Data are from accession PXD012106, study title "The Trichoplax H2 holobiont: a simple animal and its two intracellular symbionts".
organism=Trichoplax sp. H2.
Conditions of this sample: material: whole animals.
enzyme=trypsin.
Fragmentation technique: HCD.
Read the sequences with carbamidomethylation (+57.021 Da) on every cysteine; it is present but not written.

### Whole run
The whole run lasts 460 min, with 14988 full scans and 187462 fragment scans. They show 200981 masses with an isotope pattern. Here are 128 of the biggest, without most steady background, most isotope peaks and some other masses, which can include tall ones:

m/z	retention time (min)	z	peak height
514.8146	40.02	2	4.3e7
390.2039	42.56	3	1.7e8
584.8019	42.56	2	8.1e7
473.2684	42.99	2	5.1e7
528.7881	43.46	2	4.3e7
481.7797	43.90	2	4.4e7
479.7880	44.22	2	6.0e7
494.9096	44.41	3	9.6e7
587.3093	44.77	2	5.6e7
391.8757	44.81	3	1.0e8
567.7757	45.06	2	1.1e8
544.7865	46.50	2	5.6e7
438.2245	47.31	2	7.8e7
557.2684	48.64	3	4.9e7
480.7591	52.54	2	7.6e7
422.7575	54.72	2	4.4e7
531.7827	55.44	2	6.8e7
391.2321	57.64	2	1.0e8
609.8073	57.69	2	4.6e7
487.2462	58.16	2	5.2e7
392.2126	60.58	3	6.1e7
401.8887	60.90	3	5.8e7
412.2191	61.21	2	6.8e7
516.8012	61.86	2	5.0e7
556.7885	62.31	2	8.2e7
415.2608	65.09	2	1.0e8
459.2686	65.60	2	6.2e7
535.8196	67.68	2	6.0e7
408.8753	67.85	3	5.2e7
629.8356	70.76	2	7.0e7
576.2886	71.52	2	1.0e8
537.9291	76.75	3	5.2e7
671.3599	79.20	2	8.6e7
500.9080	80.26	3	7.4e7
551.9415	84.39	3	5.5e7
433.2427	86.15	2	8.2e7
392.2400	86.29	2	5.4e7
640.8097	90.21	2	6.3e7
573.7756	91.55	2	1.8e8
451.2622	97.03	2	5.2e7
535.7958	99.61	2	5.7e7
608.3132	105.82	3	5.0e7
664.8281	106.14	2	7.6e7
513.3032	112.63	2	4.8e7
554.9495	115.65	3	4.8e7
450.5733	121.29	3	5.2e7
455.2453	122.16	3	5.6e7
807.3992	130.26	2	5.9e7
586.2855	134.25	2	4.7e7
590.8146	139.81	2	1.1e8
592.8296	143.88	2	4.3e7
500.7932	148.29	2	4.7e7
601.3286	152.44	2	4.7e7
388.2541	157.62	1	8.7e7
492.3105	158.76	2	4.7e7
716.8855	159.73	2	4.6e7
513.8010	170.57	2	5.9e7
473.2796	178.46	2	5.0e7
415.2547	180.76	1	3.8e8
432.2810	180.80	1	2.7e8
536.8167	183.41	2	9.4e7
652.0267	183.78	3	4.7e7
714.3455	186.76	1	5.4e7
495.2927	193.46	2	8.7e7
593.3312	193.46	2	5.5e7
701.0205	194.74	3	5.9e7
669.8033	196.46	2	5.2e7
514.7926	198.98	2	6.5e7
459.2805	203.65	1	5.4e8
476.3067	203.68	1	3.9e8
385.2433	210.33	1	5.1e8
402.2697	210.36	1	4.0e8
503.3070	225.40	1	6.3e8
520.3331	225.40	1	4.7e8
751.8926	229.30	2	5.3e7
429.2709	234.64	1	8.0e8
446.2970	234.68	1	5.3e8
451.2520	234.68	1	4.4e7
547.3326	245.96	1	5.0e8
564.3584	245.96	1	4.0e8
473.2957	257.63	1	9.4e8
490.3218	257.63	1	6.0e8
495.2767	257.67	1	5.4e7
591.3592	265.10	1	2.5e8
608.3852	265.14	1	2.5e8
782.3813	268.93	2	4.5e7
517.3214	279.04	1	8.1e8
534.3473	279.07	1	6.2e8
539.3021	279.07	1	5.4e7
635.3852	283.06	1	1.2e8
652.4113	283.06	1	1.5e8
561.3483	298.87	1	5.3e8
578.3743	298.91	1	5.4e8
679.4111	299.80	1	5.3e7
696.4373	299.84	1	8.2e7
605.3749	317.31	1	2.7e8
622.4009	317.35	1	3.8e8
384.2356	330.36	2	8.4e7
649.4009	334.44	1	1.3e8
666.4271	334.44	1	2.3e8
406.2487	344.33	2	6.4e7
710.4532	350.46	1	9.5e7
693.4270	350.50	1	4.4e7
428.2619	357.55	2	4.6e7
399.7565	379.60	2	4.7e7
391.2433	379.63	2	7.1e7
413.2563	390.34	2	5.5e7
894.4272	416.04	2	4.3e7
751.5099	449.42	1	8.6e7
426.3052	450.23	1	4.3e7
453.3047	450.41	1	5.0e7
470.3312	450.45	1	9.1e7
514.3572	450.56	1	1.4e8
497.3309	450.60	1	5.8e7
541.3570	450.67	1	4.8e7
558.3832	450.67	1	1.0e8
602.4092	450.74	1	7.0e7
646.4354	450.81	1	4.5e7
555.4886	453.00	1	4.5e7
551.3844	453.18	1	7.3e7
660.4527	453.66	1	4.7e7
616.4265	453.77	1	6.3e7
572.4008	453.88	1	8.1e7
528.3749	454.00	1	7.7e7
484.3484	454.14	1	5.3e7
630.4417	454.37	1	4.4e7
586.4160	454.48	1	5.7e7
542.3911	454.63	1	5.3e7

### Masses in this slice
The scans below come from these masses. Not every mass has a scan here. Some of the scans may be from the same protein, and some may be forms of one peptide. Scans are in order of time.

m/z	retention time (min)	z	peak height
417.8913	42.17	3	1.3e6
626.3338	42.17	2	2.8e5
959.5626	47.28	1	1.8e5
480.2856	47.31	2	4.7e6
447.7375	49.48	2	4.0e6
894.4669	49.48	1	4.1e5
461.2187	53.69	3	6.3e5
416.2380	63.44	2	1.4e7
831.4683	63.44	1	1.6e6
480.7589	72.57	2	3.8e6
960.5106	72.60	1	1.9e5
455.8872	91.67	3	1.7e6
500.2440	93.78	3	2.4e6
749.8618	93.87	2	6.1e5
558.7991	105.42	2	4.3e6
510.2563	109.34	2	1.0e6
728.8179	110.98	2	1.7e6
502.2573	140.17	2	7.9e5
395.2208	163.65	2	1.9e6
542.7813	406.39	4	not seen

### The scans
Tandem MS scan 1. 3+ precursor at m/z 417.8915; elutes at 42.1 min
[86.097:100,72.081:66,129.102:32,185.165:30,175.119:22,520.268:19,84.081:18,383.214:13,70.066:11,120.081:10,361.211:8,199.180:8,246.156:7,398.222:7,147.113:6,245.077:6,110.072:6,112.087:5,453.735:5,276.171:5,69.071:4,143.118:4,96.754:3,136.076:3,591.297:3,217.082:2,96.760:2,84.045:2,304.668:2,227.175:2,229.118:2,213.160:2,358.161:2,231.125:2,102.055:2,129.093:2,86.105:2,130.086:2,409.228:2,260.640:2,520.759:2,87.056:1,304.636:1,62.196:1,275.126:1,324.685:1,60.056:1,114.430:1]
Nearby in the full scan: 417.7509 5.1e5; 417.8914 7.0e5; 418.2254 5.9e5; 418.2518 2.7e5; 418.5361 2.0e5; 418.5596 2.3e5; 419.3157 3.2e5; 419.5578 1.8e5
Annotation: 175.119 = y1 +R; 246.156 = y2 +A; 383.214 = y3 +H; 520.268 = y4 +H; 260.640 = y4^2; 324.685 = y5^2 +K; 398.222 = y6^2 +F; 213.160 = b2 +VI; 453.735 = y7-H2O^2; 185.165 = a2; 217.082 = DE-CO internal; 229.118 = ID internal; 245.077 = DE internal; 275.126 = HH internal; 276.171 = FK internal; 358.161 = IDE internal; 72.081 = imm V; 84.045 = imm E-H2O; 84.081 = imm K-NH3; 86.097 = imm L/I; 102.055 = imm E; 110.072 = imm H; 112.087 = imm R-NH3; 120.081 = imm F
ID: VIDEFKHHAR (confidence 99%)
From: V-type proton ATPase subunit C (TRIADDRAFT_19844, B3RKI5, Trichoplax adhaerens)

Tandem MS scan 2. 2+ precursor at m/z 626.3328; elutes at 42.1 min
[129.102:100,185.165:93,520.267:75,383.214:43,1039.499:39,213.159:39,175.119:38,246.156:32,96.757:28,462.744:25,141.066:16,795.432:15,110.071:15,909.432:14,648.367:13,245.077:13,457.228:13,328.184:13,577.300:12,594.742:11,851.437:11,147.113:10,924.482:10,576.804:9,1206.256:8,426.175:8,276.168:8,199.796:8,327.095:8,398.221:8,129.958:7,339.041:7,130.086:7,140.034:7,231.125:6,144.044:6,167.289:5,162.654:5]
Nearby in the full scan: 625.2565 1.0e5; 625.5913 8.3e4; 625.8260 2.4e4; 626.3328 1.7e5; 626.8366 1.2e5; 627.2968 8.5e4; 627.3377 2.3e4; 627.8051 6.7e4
Same neutral mass as scan 1, at another charge and at about the same time. Shared peaks include that scan's b2, y1, y2, y3, y4 and y6^2.
Annotation: 175.119 = y1 +R; 246.156 = y2 +A; 383.214 = y3 +H; 520.267 = y4 +H; 648.367 = y5 +K; 795.432 = y6 +F; 398.221 = y6^2; 924.482 = y7 +E; 462.744 = y7^2; 1039.499 = y8 +D; 576.804 = y9^2 +I; 213.159 = b2 +VI; 328.184 = b3 +D; 457.228 = b4 +E; 851.437 = b7-H2O; 185.165 = a2; 245.077 = DE internal; 276.168 = FK internal; 110.071 = imm H
ID: VIDEFKHHAR (confidence 99%)
From: V-type proton ATPase subunit C (TRIADDRAFT_19844, B3RKI5, Trichoplax adhaerens)

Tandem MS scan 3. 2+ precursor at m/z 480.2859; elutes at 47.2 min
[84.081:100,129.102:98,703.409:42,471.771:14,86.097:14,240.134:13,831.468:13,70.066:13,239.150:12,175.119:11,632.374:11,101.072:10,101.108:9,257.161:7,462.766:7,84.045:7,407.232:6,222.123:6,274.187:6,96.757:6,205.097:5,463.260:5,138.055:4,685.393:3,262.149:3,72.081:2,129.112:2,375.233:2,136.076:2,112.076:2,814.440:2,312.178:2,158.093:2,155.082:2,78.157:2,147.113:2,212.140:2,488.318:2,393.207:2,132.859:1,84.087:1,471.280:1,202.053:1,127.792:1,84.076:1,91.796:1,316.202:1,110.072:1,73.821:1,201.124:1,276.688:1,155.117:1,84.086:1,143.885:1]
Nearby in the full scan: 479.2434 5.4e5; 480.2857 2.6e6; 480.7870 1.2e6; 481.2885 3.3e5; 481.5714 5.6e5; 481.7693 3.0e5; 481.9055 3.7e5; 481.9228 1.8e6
Annotation: 175.119 = y1 +R; 262.149 = y2 +S; 375.233 = y3 +L; 488.318 = y4 +L; 632.374 = y6 +GS; 703.409 = y7 +A; 831.468 = y8 +Q; 257.161 = b2 +KQ; 158.093 = y1-NH3; 685.393 = y7-H2O; 814.440 = y8-NH3; 407.232 = y8-H2O^2; 239.150 = b2-H2O; 240.134 = b2-NH3; 101.108 = a1; 471.280 = p-H2O^2; 471.771 = p-NH3^2; 84.045 = imm Q-NH3; 84.081 = imm K-NH3; 86.097 = imm L/I; 101.072 = imm Q; 129.112 = imm R
ID: KQAGSLLSR (confidence 99%)
From: V-type proton ATPase subunit C (TRIADDRAFT_19844, B3RKI5, Trichoplax adhaerens)

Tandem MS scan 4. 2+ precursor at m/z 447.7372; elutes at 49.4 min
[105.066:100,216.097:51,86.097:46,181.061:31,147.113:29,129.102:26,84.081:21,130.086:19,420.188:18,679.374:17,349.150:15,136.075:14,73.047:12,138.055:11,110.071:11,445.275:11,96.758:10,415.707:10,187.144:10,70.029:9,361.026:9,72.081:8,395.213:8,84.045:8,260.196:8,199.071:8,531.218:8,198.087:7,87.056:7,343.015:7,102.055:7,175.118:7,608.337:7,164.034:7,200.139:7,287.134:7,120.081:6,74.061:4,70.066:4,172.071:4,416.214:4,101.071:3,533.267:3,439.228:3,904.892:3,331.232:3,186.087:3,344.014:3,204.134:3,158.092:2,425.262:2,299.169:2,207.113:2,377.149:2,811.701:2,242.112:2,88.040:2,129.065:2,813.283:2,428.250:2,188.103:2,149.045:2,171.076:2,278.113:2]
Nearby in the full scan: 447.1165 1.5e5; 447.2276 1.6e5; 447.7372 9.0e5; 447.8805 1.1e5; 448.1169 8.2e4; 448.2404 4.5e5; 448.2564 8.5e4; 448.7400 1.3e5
Annotation: 147.113 = y1 +K; 260.196 = y2 +I; 331.232 = y3 +A; 445.275 = y4 +N; 608.337 = y5 +Y; 679.374 = y6 +A; 216.097 = b2 +SQ; 287.134 = b3 +A; 129.102 = y1-H2O; 130.086 = y1-NH3; 428.250 = y4-NH3; 198.087 = b2-H2O; 199.071 = b2-NH3; 188.103 = a2; 439.228 = p-NH3^2; 299.169 = NAI internal; 349.150 = AYN internal; 420.188 = AYNA internal; 84.045 = imm Q-NH3; 84.081 = imm K-NH3; 86.097 = imm L/I; 87.056 = imm N; 101.071 = imm Q; 136.075 = imm Y
ID: SQAYNAIK (confidence 99%)
From: V-type proton ATPase subunit C (TRIADDRAFT_19844, B3RKI5, Trichoplax adhaerens)

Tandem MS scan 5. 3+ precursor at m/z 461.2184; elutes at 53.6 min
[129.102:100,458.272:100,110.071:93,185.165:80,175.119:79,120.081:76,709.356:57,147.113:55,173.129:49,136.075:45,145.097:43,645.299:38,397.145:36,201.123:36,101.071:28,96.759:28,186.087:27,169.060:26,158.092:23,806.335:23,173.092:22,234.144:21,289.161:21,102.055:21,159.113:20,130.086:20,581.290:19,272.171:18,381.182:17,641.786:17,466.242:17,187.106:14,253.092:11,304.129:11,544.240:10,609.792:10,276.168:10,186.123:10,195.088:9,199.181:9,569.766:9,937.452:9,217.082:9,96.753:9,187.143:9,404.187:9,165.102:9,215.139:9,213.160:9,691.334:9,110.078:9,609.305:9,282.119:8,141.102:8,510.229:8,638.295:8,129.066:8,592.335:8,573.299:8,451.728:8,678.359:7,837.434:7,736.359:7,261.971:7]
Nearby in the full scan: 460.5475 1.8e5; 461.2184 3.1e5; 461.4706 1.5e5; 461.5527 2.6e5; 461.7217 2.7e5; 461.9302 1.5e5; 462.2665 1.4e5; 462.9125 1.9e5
Annotation: 147.113 = y1 +K; 234.144 = y2 +S; 544.240 = y4 +YM(ox); 645.299 = y5 +T; 569.766 = y9^2; 641.786 = y11^2 +SG; 187.106 = b2 +VS; 381.182 = b4 +GH; 609.305 = b6 +DL; 129.102 = y1-H2O; 130.086 = y1-NH3; 581.290 = y5-CH4SO; 937.452 = y8-CH4SO; 609.792 = y11-CH4SO^2; 159.113 = a2; 282.119 = SGH internal; 397.145 = SGHD internal; 101.071 = imm Q; 110.071 = imm H; 136.075 = imm Y
ID: VSGHDLQTYM(ox)SK (confidence 99%)
From: V-type proton ATPase subunit C (TRIADDRAFT_19844, B3RKI5, Trichoplax adhaerens)

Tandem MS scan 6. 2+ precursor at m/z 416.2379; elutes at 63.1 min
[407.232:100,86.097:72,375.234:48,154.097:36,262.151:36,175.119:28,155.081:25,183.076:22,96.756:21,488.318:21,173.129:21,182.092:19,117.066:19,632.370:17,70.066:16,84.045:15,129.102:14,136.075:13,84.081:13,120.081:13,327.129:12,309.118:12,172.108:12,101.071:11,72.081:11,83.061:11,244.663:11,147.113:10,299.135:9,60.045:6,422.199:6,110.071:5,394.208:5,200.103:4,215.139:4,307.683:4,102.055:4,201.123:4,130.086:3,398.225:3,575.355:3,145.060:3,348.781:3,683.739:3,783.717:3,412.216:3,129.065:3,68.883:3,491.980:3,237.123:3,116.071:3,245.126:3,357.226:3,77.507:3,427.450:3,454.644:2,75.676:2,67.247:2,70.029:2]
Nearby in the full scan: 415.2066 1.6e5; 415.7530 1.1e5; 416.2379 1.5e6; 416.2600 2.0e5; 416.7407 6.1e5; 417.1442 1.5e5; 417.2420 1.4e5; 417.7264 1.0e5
Relative to scan 3, this peptide measures about 128.10 Da lighter. Shared peaks include that scan's y1, y2, y3, y4 and y6.
Annotation: 175.119 = y1 +R; 262.151 = y2 +S; 375.234 = y3 +L; 488.318 = y4 +L; 244.663 = y4^2; 575.355 = y5 +S; 632.370 = y6 +G; 200.103 = b2 +QA; 245.126 = y2-NH3; 357.226 = y3-H2O; 307.683 = y6-H2O^2; 182.092 = b2-H2O; 183.076 = b2-NH3; 327.129 = b4-NH3; 101.071 = a1; 172.108 = a2; 407.232 = p-H2O^2; 117.066 = GS-CO internal; 129.065 = AG internal; 145.060 = GS internal; 173.129 = SL-CO internal; 201.123 = SL internal; 60.045 = imm S; 84.045 = imm Q-NH3; 86.097 = imm L/I
ID: QAGSLLSR (confidence 99%)
From: V-type proton ATPase subunit C (TRIADDRAFT_19844, B3RKI5, Trichoplax adhaerens)

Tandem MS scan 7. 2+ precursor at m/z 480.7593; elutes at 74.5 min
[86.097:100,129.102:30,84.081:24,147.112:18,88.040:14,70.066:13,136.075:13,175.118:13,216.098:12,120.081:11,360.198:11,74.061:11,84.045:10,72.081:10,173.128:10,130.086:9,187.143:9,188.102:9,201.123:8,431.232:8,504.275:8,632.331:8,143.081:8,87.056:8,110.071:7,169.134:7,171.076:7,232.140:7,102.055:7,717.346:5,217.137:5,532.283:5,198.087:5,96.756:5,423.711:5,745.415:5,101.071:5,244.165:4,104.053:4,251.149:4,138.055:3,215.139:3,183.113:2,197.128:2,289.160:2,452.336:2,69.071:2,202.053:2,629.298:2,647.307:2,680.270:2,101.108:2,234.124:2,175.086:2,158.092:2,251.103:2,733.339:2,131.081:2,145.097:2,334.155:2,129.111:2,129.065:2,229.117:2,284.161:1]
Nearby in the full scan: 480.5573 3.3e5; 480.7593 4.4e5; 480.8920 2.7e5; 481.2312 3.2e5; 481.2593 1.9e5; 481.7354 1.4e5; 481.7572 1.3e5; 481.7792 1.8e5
Annotation: 175.118 = y1 +R; 504.275 = y4 +SLE; 632.331 = y5 +Q; 745.415 = y6 +L; 216.098 = b2 +NT; 158.092 = y1-NH3; 198.087 = b2-H2O; 87.056 = a1; 188.102 = a2; 74.061 = imm T; 84.045 = imm E-H2O; 86.097 = imm L/I; 101.071 = imm Q; 102.055 = imm E; 129.111 = imm R
ID: NTLQSLER (confidence 95%)
From: V-type proton ATPase subunit C (TRIADDRAFT_19844, B3RKI5, Trichoplax adhaerens)

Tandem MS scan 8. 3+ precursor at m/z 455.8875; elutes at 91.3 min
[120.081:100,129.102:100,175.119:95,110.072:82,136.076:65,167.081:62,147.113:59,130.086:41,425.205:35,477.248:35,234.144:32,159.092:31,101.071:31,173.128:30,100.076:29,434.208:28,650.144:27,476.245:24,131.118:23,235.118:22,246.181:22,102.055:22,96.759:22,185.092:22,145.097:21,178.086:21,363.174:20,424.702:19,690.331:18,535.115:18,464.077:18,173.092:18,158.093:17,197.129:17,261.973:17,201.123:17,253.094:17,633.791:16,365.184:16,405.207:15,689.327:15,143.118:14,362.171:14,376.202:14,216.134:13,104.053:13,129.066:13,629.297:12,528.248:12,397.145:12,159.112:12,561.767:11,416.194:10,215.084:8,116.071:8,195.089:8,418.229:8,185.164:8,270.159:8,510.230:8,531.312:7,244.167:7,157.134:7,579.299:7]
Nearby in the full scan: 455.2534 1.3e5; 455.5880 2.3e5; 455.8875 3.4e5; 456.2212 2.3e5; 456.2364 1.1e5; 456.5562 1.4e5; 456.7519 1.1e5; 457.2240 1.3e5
Compared with scan 5, the neutral mass is about 15.99 Da lighter. Shared peaks include that scan's y1 and y2. Moved by the same mass, divided by the ion's charge: scan 5's y4 to 528.248, y5 to 629.297, y9^2 to 561.767, y11^2 to 633.791.
Annotation: 147.113 = y1 +K; 234.144 = y2 +S; 365.184 = y3 +M; 528.248 = y4 +Y; 629.297 = y5 +T; 561.767 = y9^2; 633.791 = y11^2 +SG; 129.102 = y1-H2O; 130.086 = y1-NH3; 363.174 = b4-H2O; 159.112 = a2; 216.134 = a3; 397.145 = SGHD internal; 101.071 = imm Q; 104.053 = imm M; 110.072 = imm H; 136.076 = imm Y
ID: VSGHDLQTYMSK (confidence 99%)
From: V-type proton ATPase subunit C (TRIADDRAFT_19844, B3RKI5, Trichoplax adhaerens)

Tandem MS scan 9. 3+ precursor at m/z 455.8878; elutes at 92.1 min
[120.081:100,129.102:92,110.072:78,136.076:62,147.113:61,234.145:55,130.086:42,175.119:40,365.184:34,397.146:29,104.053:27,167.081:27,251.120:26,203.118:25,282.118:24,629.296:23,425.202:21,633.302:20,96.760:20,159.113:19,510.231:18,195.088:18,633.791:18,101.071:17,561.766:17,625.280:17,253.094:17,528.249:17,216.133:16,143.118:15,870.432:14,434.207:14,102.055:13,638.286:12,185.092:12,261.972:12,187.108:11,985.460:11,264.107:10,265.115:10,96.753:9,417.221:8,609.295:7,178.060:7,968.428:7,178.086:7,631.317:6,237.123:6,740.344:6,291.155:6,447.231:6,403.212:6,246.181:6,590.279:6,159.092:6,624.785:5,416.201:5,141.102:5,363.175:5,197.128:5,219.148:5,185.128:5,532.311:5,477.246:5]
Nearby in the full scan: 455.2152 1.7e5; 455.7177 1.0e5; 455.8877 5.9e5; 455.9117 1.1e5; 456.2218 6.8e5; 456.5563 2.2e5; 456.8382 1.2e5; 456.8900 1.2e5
Same precursor as scan 8. Recurring here: that scan's y1, y2, y3, y4, y5, y9^2 and y11^2.
Annotation: 147.113 = y1 +K; 234.145 = y2 +S; 365.184 = y3 +M; 528.249 = y4 +Y; 629.296 = y5 +T; 870.432 = y7 +LQ; 985.460 = y8 +D; 561.766 = y9^2 +H; 590.279 = y10^2 +G; 633.791 = y11^2 +S; 187.108 = b2 +VS; 609.295 = b6; 129.102 = y1-H2O; 130.086 = y1-NH3; 624.785 = y11-H2O^2; 625.280 = y11-NH3^2; 363.175 = b4-H2O; 159.113 = a2; 216.133 = a3; 195.088 = GH internal; 253.094 = HD internal; 264.107 = SGH-H2O internal; 282.118 = SGH internal; 397.146 = SGHD internal; 101.071 = imm Q; 104.053 = imm M; 110.072 = imm H; 136.076 = imm Y
ID: VSGHDLQTYMSK (confidence 99%)
From: V-type proton ATPase subunit C (TRIADDRAFT_19844, B3RKI5, Trichoplax adhaerens)

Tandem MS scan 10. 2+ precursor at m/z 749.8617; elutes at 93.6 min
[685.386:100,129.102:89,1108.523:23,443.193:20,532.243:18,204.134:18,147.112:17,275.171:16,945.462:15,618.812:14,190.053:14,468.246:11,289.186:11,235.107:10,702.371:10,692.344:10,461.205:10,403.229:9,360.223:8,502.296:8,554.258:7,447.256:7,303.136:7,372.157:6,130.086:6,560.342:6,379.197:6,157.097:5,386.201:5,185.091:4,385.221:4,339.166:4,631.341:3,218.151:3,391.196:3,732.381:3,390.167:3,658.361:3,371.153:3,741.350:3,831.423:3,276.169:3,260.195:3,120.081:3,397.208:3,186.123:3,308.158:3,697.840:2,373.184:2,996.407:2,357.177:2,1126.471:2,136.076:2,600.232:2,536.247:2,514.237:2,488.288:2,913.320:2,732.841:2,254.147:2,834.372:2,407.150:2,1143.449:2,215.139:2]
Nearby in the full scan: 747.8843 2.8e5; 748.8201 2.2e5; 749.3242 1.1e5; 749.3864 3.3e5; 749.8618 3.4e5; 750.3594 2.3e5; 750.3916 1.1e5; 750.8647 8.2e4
Annotation: 147.112 = y1 +K; 204.134 = y2 +G; 275.171 = y3 +A; 403.229 = y4 +Q; 502.296 = y5 +V; 631.341 = y6 +E; 702.371 = y7 +A; 831.423 = y8 +E; 945.462 = y9 +N; 1108.523 = y10 +Y; 618.812 = y11^2 +K; 692.344 = y12^2 +F; 391.196 = b3 +DFK; 554.258 = b4 +Y; 129.102 = y1-H2O; 130.086 = y1-NH3; 186.123 = y2-H2O; 385.221 = y4-H2O; 386.201 = y4-NH3; 373.184 = b3-H2O; 536.247 = b4-H2O; 390.167 = b6-H2O^2; 235.107 = a2; 741.350 = p-NH3^2; 339.166 = EVQ-H2O internal; 357.177 = EVQ internal; 120.081 = imm F; 136.076 = imm Y
ID: DFKYNEAEVQAGK (confidence 99%)
From: V-type proton ATPase subunit C (TRIADDRAFT_19844, B3RKI5, Trichoplax adhaerens)

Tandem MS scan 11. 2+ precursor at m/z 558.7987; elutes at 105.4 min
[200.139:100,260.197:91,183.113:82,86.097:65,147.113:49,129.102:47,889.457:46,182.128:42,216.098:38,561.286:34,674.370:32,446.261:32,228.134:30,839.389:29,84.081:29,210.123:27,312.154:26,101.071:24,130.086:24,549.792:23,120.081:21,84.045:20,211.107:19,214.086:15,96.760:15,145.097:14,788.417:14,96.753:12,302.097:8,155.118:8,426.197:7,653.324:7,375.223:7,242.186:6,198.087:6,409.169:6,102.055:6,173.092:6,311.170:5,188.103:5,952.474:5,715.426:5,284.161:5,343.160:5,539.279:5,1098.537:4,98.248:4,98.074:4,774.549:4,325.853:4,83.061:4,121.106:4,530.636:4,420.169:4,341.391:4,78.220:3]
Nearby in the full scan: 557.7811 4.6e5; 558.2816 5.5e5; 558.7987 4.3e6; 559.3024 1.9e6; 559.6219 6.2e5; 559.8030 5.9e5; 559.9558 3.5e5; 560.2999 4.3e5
Annotation: 147.113 = y1 +K; 260.197 = y2 +L; 375.223 = y3 +D; 446.261 = y4 +A; 561.286 = y5 +D; 674.370 = y6 +I; 788.417 = y7 +N; 889.457 = y8 +T; 228.134 = b2 +QV; 129.102 = y1-H2O; 130.086 = y1-NH3; 242.186 = y2-H2O; 210.123 = b2-H2O; 211.107 = b2-NH3; 311.170 = b3-H2O; 312.154 = b3-NH3; 426.197 = b4-NH3; 539.279 = b5-NH3; 653.324 = b6-H2O; 839.389 = b8-H2O; 952.474 = b9-H2O; 101.071 = a1; 200.139 = a2; 549.792 = p-H2O^2; 188.103 = TN-CO internal; 198.087 = TN-H2O internal; 216.098 = TN internal; 302.097 = DAD internal; 343.160 = NID internal; 84.045 = imm Q-NH3; 84.081 = imm K-NH3; 86.097 = imm L/I
ID: QVTNIDADLK (confidence 99%)
From: V-type proton ATPase subunit C (TRIADDRAFT_19844, B3RKI5, Trichoplax adhaerens)

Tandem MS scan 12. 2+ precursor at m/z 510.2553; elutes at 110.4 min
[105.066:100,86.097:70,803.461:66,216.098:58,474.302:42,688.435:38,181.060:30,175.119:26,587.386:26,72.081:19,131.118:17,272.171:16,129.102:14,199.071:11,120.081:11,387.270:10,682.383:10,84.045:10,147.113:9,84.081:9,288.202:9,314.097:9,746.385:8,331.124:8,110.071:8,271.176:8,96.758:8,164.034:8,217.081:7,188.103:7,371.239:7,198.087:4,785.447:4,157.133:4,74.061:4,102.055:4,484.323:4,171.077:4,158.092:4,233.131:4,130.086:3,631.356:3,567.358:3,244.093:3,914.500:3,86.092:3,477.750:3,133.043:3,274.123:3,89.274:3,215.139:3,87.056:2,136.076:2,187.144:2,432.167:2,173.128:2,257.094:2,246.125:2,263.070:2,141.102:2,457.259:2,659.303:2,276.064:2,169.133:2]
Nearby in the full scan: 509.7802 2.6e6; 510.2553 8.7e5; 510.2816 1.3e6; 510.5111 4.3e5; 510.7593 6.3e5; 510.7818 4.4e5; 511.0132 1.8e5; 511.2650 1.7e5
Annotation: 175.119 = y1 +R; 272.171 = y2 +P; 371.239 = y3 +V; 484.323 = y4 +I; 631.356 = y5 +M(ox); 746.385 = y6 +D; 274.123 = b2 +LC; 158.092 = y1-NH3; 567.358 = y5-CH4SO; 682.383 = y6-CH4SO; 246.125 = a2; 72.081 = imm V; 86.097 = imm L/I; 133.043 = imm C(cam)
ID: LCDM(ox)IVPR (confidence 99%)
From: V-type proton ATPase subunit C (TRIADDRAFT_19844, B3RKI5, Trichoplax adhaerens)
Probable second peptide in the scan: SQDTLSVIR (2+), giving 216.098 = b2; 288.202 = y2; 331.124 = b3; 387.270 = y3; 474.302 = y4; 587.386 = y5; 688.435 = y6; 803.461 = y7

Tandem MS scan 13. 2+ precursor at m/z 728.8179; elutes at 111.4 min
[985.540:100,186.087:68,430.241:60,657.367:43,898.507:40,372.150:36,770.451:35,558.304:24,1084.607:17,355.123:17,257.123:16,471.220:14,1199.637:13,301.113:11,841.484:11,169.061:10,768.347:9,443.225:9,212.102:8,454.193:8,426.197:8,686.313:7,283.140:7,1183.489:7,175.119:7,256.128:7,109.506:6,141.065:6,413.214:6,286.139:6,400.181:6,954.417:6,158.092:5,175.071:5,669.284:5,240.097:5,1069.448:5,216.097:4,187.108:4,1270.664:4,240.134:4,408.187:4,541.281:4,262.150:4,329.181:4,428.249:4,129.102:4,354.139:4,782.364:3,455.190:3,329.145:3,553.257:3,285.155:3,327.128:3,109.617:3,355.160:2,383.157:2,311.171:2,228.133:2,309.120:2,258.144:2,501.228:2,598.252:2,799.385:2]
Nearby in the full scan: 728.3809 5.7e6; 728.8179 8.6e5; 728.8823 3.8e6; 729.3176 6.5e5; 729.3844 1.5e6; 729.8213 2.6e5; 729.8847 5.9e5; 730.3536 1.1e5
Annotation: 553.257 = y4; 768.347 = y6 +TN; 954.417 = y7 +W; 1069.448 = y8 +D; 1183.489 = y9 +N; 175.071 = b2 +SS; 129.102 = y1-H2O; 258.144 = y2-H2O; 256.128 = b3-H2O
ID: SSVNDWTNNYEK (confidence 90%)
From: V-type proton ATPase subunit C (TRIADDRAFT_19844, B3RKI5, Trichoplax adhaerens)
Probable second peptide in the scan: ANADVSGAIVQPASR (2+), giving 175.119 = y1; 186.087 = b2; 257.123 = b3; 262.150 = y2; 372.150 = b4; 799.385 = b9; 841.484 = y8; 898.507 = y9; 1084.607 = y11; 1270.664 = y13

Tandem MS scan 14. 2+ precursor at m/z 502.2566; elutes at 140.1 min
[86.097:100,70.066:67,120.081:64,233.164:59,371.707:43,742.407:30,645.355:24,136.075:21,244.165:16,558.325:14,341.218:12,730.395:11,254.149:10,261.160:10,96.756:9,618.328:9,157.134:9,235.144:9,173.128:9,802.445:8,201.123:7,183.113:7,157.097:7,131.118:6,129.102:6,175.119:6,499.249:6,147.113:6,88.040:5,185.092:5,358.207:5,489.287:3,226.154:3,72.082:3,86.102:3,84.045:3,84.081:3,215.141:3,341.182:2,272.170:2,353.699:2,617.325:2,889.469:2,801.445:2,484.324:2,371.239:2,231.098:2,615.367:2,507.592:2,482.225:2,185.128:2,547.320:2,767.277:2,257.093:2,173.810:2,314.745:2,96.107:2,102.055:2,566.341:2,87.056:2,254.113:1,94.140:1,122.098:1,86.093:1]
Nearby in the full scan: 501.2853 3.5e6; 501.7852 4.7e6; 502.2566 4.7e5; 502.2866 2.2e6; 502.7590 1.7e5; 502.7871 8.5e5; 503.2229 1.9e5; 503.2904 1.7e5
Against scan 12, the neutral mass is about 16.00 Da lighter. The peaks in common include that scan's y1, y2, y3 and y4. Shifted by that mass: scan 12's y5 to 615.367, y6 to 730.395.
Annotation: 175.119 = y1 +R; 272.170 = y2 +P; 371.239 = y3 +V; 484.324 = y4 +I; 615.367 = y5 +M; 730.395 = y6 +D; 70.066 = imm P; 72.082 = imm V; 86.097 = imm L/I; 88.040 = imm D
ID: LCDMIVPR (confidence 99%)
From: V-type proton ATPase subunit C (TRIADDRAFT_19844, B3RKI5, Trichoplax adhaerens)
Probable second peptide in the scan: LFPSSLNPK (2+), giving 147.113 = y1; 244.165 = y2; 261.160 = b2; 358.207 = y3; 558.325 = y5; 645.355 = y6; 742.407 = y7

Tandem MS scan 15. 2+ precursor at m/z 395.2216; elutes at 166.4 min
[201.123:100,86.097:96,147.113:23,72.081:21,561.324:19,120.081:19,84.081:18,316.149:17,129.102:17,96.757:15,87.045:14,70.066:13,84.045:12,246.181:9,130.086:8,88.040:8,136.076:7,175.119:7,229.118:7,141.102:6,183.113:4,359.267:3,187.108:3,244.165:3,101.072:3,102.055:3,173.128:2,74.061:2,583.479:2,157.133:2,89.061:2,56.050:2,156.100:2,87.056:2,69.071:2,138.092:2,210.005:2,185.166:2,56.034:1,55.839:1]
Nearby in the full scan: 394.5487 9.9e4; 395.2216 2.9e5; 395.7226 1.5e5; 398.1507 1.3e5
Annotation: 147.113 = y1 +K; 246.181 = y2 +V; 359.267 = y3 +L; 561.324 = y5 +SD; 229.118 = b2 +DL; 316.149 = b3 +S; 129.102 = y1-H2O; 130.086 = y1-NH3; 88.040 = a1; 201.123 = a2; 72.081 = imm V; 84.081 = imm K-NH3; 86.097 = imm L/I
ID: DLSDLVK (confidence 90%)
From: V-type proton ATPase subunit C (TRIADDRAFT_19844, B3RKI5, Trichoplax adhaerens)

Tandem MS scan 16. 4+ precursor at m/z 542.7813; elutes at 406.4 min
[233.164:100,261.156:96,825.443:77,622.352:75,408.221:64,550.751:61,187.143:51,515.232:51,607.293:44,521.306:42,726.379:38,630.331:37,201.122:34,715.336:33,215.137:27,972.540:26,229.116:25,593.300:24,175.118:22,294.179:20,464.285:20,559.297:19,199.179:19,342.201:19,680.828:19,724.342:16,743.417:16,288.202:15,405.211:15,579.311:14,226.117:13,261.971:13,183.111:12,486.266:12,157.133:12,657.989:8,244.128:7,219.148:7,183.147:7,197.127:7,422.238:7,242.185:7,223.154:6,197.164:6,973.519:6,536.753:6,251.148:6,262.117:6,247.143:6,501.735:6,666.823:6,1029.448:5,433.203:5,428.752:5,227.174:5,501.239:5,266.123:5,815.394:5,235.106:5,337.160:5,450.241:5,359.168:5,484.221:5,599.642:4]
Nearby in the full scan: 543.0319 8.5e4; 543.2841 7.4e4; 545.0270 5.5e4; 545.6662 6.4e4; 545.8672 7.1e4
Annotation: 261.156 = y2 +NK; 408.221 = y3 +F; 521.306 = y4 +L; 622.352 = y5 +T; 242.185 = b2 +KI; 1029.448 = b8; 515.232 = b8^2; 550.751 = b9^2 +A; 607.293 = b10^2 +L; 680.828 = b11^2 +F; 724.342 = b12^2 +S; 244.128 = y2-NH3; 715.336 = b12-H2O^2; 815.394 = b14-H2O^2; 183.111 = VT-H2O internal; 187.143 = TL-CO internal; 197.127 = TL-H2O internal; 201.122 = VT internal; 215.137 = TL internal; 235.106 = FS internal; 262.117 = FN internal
ID: KIYEDNEHALFSVTLFNK (confidence 99%)
From: V-type proton ATPase subunit C (TRIADDRAFT_19844, B3RKI5, Trichoplax adhaerens)

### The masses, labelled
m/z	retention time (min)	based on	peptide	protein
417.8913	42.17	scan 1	VIDEFKHHAR	V-type proton ATPase subunit C (B3RKI5)
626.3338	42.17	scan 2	VIDEFKHHAR	V-type proton ATPase subunit C (B3RKI5)
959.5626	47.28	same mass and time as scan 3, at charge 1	KQAGSLLSR	V-type proton ATPase subunit C (B3RKI5)
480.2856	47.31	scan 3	KQAGSLLSR	V-type proton ATPase subunit C (B3RKI5)
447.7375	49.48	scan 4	SQAYNAIK	V-type proton ATPase subunit C (B3RKI5)
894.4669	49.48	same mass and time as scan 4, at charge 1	SQAYNAIK	V-type proton ATPase subunit C (B3RKI5)
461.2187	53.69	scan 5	VSGHDLQTYM(ox)SK	V-type proton ATPase subunit C (B3RKI5)
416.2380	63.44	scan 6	QAGSLLSR	V-type proton ATPase subunit C (B3RKI5)
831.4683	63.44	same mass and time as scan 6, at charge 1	QAGSLLSR	V-type proton ATPase subunit C (B3RKI5)
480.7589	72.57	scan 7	NTLQSLER	V-type proton ATPase subunit C (B3RKI5)
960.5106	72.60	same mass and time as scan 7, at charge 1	NTLQSLER	V-type proton ATPase subunit C (B3RKI5)
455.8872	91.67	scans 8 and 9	VSGHDLQTYMSK	V-type proton ATPase subunit C (B3RKI5)
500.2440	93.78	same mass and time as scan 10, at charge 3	DFKYNEAEVQAGK	V-type proton ATPase subunit C (B3RKI5)
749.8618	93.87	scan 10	DFKYNEAEVQAGK	V-type proton ATPase subunit C (B3RKI5)
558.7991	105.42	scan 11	QVTNIDADLK	V-type proton ATPase subunit C (B3RKI5)
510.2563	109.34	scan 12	LCDM(ox)IVPR	V-type proton ATPase subunit C (B3RKI5)
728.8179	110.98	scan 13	SSVNDWTNNYEK	V-type proton ATPase subunit C (B3RKI5)
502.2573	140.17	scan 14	LCDMIVPR	V-type proton ATPase subunit C (B3RKI5)
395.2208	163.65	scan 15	DLSDLVK	V-type proton ATPase subunit C (B3RKI5)
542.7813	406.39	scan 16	KIYEDNEHALFSVTLFNK	V-type proton ATPase subunit C (B3RKI5)

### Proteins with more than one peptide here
- Scans 1, 2, 3, 4, 5, 6, 7, 8, 9, 10, 11, 12, 13, 14, 15 and 16: 12 peptides of V-type proton ATPase subunit C (TRIADDRAFT_19844, B3RKI5, Trichoplax adhaerens). These scans cover residues 96-107, 125-134, 137-168, 189-208, 212-239 and 247-259 of its 379 residues.